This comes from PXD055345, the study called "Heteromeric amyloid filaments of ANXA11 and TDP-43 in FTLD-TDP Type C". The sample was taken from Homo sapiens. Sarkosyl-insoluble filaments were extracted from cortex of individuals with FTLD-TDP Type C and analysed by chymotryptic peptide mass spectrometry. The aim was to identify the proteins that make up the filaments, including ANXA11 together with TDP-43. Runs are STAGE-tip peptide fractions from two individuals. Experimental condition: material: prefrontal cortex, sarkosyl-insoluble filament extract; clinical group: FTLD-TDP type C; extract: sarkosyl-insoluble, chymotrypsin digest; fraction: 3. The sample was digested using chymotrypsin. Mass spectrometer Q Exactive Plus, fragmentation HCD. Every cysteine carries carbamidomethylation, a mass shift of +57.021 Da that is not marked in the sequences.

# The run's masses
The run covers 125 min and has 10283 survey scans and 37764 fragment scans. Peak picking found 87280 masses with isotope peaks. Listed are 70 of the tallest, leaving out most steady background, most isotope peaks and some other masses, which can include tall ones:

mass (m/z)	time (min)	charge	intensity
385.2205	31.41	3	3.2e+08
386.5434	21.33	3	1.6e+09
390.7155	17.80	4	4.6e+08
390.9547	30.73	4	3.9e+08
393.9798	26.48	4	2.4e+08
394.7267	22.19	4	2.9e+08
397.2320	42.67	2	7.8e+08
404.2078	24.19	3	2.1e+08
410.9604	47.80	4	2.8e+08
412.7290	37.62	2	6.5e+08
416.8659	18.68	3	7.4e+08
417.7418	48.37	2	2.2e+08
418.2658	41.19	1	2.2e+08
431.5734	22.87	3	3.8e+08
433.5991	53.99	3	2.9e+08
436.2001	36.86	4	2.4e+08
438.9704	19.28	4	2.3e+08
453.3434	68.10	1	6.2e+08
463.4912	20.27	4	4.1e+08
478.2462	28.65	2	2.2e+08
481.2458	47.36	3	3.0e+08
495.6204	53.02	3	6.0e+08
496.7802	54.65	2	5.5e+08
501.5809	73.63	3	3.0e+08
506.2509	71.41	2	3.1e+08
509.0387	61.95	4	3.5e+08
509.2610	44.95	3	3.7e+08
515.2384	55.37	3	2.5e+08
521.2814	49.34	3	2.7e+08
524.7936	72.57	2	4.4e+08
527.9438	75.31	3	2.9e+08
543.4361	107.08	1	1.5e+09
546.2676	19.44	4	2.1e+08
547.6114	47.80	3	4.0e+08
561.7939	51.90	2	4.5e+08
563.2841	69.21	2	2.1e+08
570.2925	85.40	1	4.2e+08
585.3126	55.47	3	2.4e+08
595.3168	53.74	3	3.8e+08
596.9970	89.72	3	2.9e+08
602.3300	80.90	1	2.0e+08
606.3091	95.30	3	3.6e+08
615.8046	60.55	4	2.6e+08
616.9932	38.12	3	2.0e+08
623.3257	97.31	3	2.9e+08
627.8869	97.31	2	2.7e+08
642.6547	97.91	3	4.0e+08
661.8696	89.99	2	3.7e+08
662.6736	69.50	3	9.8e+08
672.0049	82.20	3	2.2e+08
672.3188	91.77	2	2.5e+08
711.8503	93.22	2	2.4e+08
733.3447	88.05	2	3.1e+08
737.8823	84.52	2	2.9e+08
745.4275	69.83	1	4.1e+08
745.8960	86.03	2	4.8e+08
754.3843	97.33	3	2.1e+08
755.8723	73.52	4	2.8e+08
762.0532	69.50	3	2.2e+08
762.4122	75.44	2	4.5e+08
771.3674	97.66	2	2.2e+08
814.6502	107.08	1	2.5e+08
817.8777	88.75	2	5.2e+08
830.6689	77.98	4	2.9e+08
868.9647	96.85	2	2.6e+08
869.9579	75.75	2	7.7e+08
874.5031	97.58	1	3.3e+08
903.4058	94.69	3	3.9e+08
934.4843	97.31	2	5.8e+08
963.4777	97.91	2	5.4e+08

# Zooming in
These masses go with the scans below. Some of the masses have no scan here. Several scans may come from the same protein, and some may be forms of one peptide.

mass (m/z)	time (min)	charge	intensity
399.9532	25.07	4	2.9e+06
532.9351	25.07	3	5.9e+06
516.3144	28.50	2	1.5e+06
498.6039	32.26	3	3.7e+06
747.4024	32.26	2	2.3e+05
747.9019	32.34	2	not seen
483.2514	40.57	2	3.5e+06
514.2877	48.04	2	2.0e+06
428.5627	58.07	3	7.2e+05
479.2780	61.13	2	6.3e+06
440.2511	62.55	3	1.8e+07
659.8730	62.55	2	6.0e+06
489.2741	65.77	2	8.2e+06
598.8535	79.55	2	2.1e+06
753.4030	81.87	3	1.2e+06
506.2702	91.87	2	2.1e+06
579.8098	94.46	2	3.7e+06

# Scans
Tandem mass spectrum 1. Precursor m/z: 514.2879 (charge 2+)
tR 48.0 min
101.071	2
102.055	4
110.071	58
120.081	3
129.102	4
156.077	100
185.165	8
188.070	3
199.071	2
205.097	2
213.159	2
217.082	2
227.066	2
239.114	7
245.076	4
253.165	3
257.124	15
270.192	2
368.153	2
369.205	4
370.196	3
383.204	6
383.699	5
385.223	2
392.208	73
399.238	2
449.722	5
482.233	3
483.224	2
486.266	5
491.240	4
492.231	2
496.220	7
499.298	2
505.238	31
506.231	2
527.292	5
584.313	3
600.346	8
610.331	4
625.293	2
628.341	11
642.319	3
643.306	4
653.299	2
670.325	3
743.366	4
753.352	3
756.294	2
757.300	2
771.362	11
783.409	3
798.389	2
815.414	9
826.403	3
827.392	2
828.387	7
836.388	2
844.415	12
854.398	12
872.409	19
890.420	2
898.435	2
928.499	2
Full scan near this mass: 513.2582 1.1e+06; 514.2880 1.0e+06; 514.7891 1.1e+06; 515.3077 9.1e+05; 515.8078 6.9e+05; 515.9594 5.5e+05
Match: VLQRPQTW
Confidence: 0.90
Peak annotations: y6 815.414 | a2 185.165 | y5-NH3 670.325 | y7 928.499 | imm(Q) 101.071 | y1 205.097 | b2 213.159 | y6-NH3 798.389

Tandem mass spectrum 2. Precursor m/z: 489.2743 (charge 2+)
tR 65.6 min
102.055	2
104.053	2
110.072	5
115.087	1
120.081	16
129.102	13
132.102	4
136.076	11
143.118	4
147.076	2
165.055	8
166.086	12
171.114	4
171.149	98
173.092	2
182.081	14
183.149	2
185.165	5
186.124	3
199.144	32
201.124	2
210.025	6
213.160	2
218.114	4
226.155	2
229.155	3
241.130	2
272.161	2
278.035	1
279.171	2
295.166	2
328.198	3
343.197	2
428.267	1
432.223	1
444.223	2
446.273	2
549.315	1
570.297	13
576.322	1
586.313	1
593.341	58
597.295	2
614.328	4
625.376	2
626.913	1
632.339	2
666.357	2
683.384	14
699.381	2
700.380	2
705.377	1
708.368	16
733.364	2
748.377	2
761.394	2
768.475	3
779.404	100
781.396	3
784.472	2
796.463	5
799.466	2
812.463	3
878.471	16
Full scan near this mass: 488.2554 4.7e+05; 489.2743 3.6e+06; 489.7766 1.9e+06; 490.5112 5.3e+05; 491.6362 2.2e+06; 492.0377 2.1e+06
Match: VVADTRGLF
Confidence: 0.99
Peak annotations: y7 779.404 | a2 171.149 | y5 593.341 | b2 199.144 | imm(F) 120.081 | y6 708.368 | y8 878.471 | y1 166.086 | int VA 171.114 | int VA-CO 143.118 | b8 812.463 | int ADTR 444.223 | b7 699.381 | a8 784.472 | y2 279.171 | y7-H2O 761.394

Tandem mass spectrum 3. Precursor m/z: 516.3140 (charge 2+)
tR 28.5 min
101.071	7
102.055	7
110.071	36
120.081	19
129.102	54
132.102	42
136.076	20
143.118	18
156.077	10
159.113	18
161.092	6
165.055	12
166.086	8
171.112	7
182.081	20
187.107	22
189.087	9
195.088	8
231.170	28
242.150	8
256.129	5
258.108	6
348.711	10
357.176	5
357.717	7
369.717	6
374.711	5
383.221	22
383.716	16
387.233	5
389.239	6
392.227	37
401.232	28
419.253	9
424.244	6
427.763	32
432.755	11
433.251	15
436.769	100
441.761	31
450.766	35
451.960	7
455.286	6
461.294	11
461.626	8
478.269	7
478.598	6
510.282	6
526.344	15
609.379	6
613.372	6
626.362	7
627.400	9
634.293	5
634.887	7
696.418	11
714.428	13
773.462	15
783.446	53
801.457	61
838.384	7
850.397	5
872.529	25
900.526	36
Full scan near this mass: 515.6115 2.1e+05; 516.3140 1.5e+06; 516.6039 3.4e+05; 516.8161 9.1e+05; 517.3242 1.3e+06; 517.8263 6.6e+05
Match: KRLQTSSVL
Confidence: 0.99
Peak annotations: b7 801.457 | b7-H2O 783.446 | y1 132.102 | b7-H2O²⁺ 392.227 | b8 900.526 | b8²⁺ 450.766 | b8-H2O²⁺ 441.761 | b7²⁺ 401.232 | y2 231.170 | a8 872.529 | b4 526.344 | a7 773.462 | b6 714.428 | b6-H2O 696.418 | b6-H2O²⁺ 348.711 | b5 627.400 | imm(Q) 101.071 | b6²⁺ 357.717 | b5-H2O 609.379

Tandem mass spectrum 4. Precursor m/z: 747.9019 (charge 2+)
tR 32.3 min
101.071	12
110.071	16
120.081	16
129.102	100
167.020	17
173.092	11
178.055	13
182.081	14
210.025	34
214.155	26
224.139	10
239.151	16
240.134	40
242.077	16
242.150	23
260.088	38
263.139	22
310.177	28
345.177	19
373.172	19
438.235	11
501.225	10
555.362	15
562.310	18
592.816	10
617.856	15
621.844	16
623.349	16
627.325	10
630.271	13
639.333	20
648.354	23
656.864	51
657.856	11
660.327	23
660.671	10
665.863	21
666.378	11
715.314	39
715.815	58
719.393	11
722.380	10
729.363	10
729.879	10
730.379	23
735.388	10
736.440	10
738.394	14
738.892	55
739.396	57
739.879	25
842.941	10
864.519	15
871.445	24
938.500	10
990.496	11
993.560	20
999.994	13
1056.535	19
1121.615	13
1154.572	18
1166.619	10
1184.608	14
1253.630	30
Match: GSDLQEKLGKQKY isolated at M+1
Confidence: 0.99
Peak annotations: parent-NH3²⁺ isotope 739.396 | parent-NH3²⁺ 738.892 | b12²⁺ 656.864 | b3 260.088 | y2 310.177 | b8 871.445 | b12-NH3²⁺ 648.354 | y8 993.560 | a4 345.177 | b4 373.172 | y5 623.349 | b3-H2O 242.077 | y7 864.519 | y10²⁺ 617.856 | b11 1184.608 | y1 182.081 | parent-H2O²⁺ 738.394 | y9 1121.615 | b6 630.271 | imm(Q) 101.071 | y11-H2O²⁺ 666.378 | y3 438.235 | b11-H2O 1166.619 | b11²⁺ 592.816 | b5 501.225 | y6 736.440

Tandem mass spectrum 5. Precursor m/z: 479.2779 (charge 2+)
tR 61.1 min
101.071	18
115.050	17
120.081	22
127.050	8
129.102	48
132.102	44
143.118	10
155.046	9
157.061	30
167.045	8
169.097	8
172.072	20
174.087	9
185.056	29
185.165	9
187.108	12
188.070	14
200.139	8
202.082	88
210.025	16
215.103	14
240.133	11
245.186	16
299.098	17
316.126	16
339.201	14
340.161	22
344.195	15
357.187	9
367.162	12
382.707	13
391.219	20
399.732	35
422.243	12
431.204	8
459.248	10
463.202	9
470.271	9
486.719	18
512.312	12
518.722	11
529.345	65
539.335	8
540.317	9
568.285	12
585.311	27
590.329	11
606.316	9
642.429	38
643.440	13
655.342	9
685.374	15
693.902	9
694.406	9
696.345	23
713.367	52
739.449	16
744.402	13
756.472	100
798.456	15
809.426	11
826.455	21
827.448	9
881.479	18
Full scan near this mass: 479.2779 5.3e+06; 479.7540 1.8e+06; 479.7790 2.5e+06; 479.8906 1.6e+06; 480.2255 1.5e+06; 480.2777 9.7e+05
Match: SNNIRQLL
Confidence: 0.99
Peak annotations: y6 756.472 | b2 202.082 | y4 529.345 | b6 713.367 | y1 132.102 | y5 642.429 | b2-NH3 185.056 | b5 585.311 | b6-NH3 696.345 | b7 826.455 | imm(Q) 101.071 | b3-NH3 299.098 | y6-NH3 739.449 | y2 245.186 | b3 316.126 | a6 685.374 | a7 798.456 | b5-NH3 568.285 | b7-NH3 809.426 | a2 174.087 | b6²⁺ 357.187 | parent-H2O²⁺ 470.271

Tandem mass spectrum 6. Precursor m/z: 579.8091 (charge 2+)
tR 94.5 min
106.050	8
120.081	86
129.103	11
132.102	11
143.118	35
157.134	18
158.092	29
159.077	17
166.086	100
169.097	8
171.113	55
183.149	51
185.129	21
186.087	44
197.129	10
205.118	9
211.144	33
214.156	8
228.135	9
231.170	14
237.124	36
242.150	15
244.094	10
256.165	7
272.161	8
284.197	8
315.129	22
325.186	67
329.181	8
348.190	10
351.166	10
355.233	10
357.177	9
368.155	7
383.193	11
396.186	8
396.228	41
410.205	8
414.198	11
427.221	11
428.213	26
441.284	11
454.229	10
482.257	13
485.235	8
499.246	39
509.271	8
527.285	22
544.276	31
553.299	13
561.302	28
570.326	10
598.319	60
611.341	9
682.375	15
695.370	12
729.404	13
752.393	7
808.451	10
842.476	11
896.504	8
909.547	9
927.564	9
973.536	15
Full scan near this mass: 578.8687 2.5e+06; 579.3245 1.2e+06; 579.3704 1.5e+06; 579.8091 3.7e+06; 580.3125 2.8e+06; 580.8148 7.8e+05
Match: VAAGDLAPINAF
Confidence: 0.99
Peak annotations: y1 166.086 | imm(F) 120.081 | int PIN 325.186 | b7 598.319 | b2 171.113 | int PI-CO 183.149 | int NA 186.087 | y2 237.124 | a2 143.118 | int PI 211.144 | y5-NH3 544.276 | int NA-CO 158.092 | y5 561.302 | int AAGD 315.129 | b6 527.285 | int LA 185.129 | int LA-CO 157.134 | b3 242.150 | b8 695.370 | b5 414.198 | int AGD 244.094 | a7 570.326 | y3 351.166 | b9 808.451 | int AGDL 357.177 | int IN 228.135 | a3 214.156 | int AP 169.097 | b5-H2O 396.186 | b6-H2O 509.271

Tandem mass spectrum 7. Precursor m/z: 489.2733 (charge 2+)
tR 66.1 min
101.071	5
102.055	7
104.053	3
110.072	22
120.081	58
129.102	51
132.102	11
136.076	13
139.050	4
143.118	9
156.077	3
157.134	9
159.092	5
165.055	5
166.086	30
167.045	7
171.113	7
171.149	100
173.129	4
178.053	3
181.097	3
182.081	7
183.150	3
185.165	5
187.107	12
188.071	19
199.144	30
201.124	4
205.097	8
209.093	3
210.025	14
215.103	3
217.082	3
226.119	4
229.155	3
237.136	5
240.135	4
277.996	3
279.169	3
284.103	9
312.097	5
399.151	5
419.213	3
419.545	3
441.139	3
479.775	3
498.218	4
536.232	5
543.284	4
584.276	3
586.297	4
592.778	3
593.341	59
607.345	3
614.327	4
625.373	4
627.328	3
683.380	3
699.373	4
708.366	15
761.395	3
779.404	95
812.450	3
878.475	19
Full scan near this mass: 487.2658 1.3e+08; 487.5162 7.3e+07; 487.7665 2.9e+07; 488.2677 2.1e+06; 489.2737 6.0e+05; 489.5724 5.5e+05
Same precursor as scan 2. Recurring here: scan 2's b2, b7, y1, y2, y5, y6, y7 and y8.
Match: VVADTRGLF
Confidence: 0.99
Peak annotations: a2 171.149 | y7 779.404 | y5 593.341 | imm(F) 120.081 | y1 166.086 | b2 199.144 | y8 878.475 | y6 708.366 | int VA-CO 143.118 | int VA 171.113 | b7 699.373 | int DT 217.082 | y7-H2O 761.395 | y2 279.169

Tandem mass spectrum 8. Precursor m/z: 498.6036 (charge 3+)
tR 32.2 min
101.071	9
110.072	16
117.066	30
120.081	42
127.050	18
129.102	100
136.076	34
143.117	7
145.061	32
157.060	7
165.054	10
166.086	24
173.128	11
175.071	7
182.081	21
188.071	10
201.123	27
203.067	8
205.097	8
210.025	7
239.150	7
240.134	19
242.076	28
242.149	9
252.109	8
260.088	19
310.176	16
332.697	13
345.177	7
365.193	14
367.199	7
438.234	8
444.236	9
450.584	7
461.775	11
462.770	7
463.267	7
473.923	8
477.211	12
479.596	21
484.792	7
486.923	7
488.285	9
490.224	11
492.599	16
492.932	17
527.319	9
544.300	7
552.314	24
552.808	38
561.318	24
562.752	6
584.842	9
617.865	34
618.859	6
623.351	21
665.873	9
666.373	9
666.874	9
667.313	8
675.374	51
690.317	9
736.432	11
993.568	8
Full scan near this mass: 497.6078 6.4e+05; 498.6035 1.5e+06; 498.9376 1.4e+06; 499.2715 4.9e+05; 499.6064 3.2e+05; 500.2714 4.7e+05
Match: GSDLQEKLGKQKY
Confidence: 0.99
Peak annotations: y11²⁺ 675.374 | y9-NH3²⁺ 552.808 | y10²⁺ 617.865 | imm(Y) 136.076 | b2 145.061 | a2 117.066 | b3-H2O 242.076 | y9-H2O²⁺ 552.314 | y9²⁺ 561.318 | y5 623.351 | y12³⁺ 479.596 | y1 182.081 | b3 260.088 | b2-H2O 127.050 | parent-NH3³⁺ 492.932 | parent-H2O³⁺ 492.599 | y2 310.176 | y6 736.432 | y8-H2O²⁺ 488.285 | int LQ 242.149 | y11-H2O²⁺ isotope 666.874 | y11-H2O²⁺ 666.373 | imm(Q) 101.071 | int SD 203.067 | y8 993.568 | y3 438.234 | y11³⁺ 450.584 | int SD-CO 175.071

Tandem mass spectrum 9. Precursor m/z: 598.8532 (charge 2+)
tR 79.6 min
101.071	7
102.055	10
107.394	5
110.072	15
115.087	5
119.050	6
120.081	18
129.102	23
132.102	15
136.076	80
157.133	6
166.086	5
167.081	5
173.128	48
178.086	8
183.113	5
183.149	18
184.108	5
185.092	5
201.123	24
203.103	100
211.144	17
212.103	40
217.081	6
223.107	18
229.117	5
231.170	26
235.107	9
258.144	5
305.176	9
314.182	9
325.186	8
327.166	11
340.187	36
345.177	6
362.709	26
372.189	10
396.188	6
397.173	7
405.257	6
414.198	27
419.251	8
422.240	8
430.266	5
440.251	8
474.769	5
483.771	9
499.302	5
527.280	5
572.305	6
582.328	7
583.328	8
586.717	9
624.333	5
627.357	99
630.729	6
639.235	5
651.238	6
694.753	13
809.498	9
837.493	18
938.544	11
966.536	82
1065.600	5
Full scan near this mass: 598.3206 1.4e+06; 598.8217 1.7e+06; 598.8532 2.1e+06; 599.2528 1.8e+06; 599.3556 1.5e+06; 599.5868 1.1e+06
Match: RLAGTQPLEVL
Confidence: 0.99
Peak annotations: b6 627.357 | b9 966.536 | int PLE 340.187 | y2 231.170 | b7²⁺ 362.709 | b8 837.493 | y1 132.102 | int TQP 327.166 | a9 938.544 | imm(E) 102.055 | b6²⁺ 314.182 | b9²⁺ 483.771 | b6-H2O²⁺ 305.176 | a8 809.498 | int TQPL 440.251 | b8²⁺ 419.251 | imm(Q) 101.071 | b10 1065.600 | b5 499.302 | b9-H2O²⁺ 474.769

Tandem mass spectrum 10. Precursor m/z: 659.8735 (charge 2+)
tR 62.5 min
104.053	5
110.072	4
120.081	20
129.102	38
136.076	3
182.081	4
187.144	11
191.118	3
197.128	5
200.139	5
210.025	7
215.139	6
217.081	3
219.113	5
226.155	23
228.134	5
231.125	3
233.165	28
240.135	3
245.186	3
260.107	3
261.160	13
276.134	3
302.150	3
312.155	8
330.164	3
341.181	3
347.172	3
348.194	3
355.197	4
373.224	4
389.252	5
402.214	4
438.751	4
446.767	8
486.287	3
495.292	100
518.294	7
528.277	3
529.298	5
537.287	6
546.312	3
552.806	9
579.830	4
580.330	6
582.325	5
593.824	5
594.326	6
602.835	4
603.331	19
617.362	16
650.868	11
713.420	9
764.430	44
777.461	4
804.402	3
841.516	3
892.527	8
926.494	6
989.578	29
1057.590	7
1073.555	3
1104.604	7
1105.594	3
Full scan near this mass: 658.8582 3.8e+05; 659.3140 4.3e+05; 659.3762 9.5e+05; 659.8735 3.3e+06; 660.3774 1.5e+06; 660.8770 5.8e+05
Match: LTDPKFVERTL
Confidence: 0.99
Peak annotations: y8²⁺ 495.292 | y6 764.430 | y8 989.578 | int PK 226.155 | imm(F) 120.081 | y10²⁺ 603.331 | y5 617.362 | parent-H2O²⁺ 650.868 | a2 187.144 | y9²⁺ 552.806 | y7²⁺ 446.767 | b3-H2O 312.155 | y7 892.527 | y9 1104.604 | y4 518.294 | b10²⁺ 594.326 | b2 215.139 | b2-H2O 197.128 | y3 389.252 | int PKF 373.224 | b3 330.164 | y8-H2O²⁺ 486.287 | int TD 217.081 | int DPK 341.181

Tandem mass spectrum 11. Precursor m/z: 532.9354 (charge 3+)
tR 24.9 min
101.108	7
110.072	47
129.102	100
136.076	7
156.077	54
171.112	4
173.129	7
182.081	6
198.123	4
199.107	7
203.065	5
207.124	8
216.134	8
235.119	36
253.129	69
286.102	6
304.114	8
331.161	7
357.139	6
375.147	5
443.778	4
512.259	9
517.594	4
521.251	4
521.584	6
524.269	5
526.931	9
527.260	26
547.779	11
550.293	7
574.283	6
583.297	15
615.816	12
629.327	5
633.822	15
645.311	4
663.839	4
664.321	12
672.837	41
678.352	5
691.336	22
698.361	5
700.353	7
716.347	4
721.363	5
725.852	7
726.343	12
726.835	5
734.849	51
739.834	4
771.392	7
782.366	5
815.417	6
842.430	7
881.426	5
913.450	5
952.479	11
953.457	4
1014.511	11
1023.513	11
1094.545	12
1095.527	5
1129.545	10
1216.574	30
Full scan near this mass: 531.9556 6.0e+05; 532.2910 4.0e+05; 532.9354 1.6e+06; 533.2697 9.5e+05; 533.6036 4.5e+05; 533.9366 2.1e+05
Match: KSDTAAAAVRQMNPH
Confidence: 0.99
Peak annotations: y2 253.129 | y1 156.077 | y14²⁺ 734.849 | imm(H) 110.072 | b13²⁺ 672.837 | y2-H2O 235.119 | parent-NH3³⁺ 527.260 | y13²⁺ 691.336 | y12²⁺ 633.822 | y11²⁺ 583.297 | y14-NH3²⁺ 726.343 | b12²⁺ 615.816 | b13-NH3²⁺ 664.321 | y10 1094.545 | y10²⁺ 547.779 | y8 952.479 | y9 1023.513 | parent-H2O³⁺ 526.931 | y9²⁺ 512.259 | b2 216.134 | int SDT 304.114 | b3 331.161 | a1 101.108 | b11²⁺ 550.293 | b2-NH3 199.107 | y14-H2O²⁺ 725.852 | b9 815.417 | b6 574.283 | int SDT-H2O 286.102 | y6 782.366 | int SD 203.065 | b14²⁺ 721.363 | b2-H2O 198.123 | int AV 171.112

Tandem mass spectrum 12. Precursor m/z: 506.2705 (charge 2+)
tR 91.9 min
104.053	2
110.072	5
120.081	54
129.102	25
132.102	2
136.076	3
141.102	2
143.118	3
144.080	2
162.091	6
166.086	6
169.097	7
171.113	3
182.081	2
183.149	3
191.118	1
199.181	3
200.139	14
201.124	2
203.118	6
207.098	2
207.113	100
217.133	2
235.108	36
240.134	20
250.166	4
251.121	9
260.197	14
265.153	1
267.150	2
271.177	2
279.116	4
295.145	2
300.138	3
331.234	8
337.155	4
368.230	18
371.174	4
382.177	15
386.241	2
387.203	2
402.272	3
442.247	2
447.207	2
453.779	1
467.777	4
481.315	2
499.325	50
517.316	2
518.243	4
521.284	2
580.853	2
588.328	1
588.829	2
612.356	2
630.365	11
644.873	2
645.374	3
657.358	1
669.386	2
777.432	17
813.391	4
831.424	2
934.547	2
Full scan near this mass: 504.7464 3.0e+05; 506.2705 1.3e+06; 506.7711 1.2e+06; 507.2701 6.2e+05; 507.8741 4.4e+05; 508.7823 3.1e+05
Match: SFFMPAAKL
Confidence: 0.99
Peak annotations: a2 207.113 | imm(F) 120.081 | y5 499.325 | b2 235.108 | int PAA 240.134 | int PAAK 368.230 | y7 777.432 | b3 382.177 | int AK 200.139 | y2 260.197 | y6 630.365 | int FM-CO 251.121 | y3 331.234 | int PA 169.097 | y5²⁺ 250.166 | int FM 279.116 | int MPAA 371.174 | int MPA 300.138 | y4 402.272 | int AAK 271.177 | y1 132.102 | int PA-CO 141.102 | imm(M) 104.053 | int FMPA 447.207 | int FF-CO 267.150 | int FF 295.145

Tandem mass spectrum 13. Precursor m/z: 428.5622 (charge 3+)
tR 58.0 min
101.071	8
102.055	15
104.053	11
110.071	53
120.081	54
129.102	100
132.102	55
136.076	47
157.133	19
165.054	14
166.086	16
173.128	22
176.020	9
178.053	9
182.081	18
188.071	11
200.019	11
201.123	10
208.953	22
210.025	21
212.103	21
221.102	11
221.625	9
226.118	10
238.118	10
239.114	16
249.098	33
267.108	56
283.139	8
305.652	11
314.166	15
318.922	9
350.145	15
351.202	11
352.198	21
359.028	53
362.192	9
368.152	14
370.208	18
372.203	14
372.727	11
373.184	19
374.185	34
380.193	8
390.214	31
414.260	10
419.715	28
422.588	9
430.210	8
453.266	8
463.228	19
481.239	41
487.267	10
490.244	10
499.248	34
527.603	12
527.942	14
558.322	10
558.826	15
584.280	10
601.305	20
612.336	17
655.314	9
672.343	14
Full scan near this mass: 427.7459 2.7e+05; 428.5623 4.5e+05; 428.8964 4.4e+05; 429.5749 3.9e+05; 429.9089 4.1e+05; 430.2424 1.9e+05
Match: KNFPNAIEHTL
Confidence: 0.99
Peak annotations: y1 132.102 | imm(F) 120.081 | imm(H) 110.071 | y4-H2O 481.239 | y4 499.248 | b3 390.214 | y3-H2O 352.198 | b5 601.305 | b3-NH3 373.184 | y3 370.208 | y5 612.336 | imm(E) 102.055 | b3-H2O 372.203 | b6 672.343 | b5-NH3 584.280 | b4 487.267 | b2-NH3 226.118 | b6-NH3 655.314 | int IEH 380.193 | int FPNA 430.210 | int PNA 283.139

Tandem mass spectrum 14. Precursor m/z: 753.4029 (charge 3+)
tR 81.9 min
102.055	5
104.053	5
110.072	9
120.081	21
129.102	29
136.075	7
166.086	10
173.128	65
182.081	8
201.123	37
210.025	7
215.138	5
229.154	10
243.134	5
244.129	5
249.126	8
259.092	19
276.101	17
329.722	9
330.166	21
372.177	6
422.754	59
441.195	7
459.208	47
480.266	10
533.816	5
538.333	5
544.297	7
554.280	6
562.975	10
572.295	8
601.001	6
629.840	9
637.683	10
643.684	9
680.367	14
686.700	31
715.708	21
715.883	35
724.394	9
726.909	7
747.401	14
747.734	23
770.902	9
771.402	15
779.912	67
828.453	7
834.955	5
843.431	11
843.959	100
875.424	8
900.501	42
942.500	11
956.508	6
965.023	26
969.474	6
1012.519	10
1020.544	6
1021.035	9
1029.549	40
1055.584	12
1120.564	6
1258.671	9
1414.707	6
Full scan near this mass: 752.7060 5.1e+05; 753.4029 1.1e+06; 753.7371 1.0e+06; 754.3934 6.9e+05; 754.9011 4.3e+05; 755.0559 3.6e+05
Match: SLEEIKQATGIEDGELRRTL
Confidence: 0.99
Peak annotations: y15²⁺ 843.959 | y14²⁺ 779.912 | a2 173.128 | y7²⁺ 422.754 | b4 459.208 | y16²⁺ 900.501 | y18²⁺ 1029.549 | b2 201.123 | y13²⁺ 715.883 | y18³⁺ 686.700 | y17²⁺ 965.023 | parent-NH3³⁺ 747.734 | b3 330.166 | int EE 259.092 | y14-NH3²⁺ 771.402 | parent-H2O³⁺ 747.401 | y12²⁺ 680.367 | y8-NH3 942.500 | y8²⁺ 480.266 | y17³⁺ 643.684 | y5²⁺ 329.722 | y19³⁺ 724.394 | y11²⁺ 629.840 | y18-NH3²⁺ 1021.035 | y11 1258.671 | y14-H2O²⁺ 770.902 | b5 572.295 | a5 544.297 | b7 828.453 | b4-H2O 441.195 | int LEE 372.177 | b13 1414.707 | y18-H2O²⁺ 1020.544 | b5-H2O 554.280 | y17-NH3²⁺ 956.508 | imm(E) 102.055 | int LE 243.134 | y2-H2O 215.138 | y15-H2O²⁺ 834.955

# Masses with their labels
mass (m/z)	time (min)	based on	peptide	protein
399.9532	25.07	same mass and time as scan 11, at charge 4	KSDTAAAAVRQMNPH	UBA1
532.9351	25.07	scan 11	KSDTAAAAVRQMNPH	UBA1
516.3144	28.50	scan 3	KRLQTSSVL	UBA1
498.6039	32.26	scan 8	GSDLQEKLGKQKY	UBA1
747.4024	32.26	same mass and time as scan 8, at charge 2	GSDLQEKLGKQKY	UBA1
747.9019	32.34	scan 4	GSDLQEKLGKQKY isolated at M+1	UBA1
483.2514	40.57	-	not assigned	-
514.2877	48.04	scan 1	VLQRPQTW	UBA1
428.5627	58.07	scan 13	KNFPNAIEHTL	UBA1
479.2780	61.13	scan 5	SNNIRQLL	UBA1
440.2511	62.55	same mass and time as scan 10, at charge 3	LTDPKFVERTL	UBA1
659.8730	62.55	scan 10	LTDPKFVERTL	UBA1
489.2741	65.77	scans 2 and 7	VVADTRGLF	UBA1
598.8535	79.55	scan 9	RLAGTQPLEVL	UBA1
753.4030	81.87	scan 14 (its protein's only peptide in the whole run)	SLEEIKQATGIEDGELRRTL	CUL4B (rests on one peptide)
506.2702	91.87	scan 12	SFFMPAAKL	UBA1
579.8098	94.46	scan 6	VAAGDLAPINAF	UBA1

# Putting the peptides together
- Scans 1, 2, 3, 4, 5, 6, 7, 8, 9, 10, 11, 12 and 13: 11 peptides of Ubiquitin-like modifier-activating enzyme 1 (UBA1, P22314). These scans cover residues 68-76, 187-195, 389-400, 459-471, 528-542, 635-645, 667-688, 696-703, 719-726 and 999-1007 of its 1058 residues.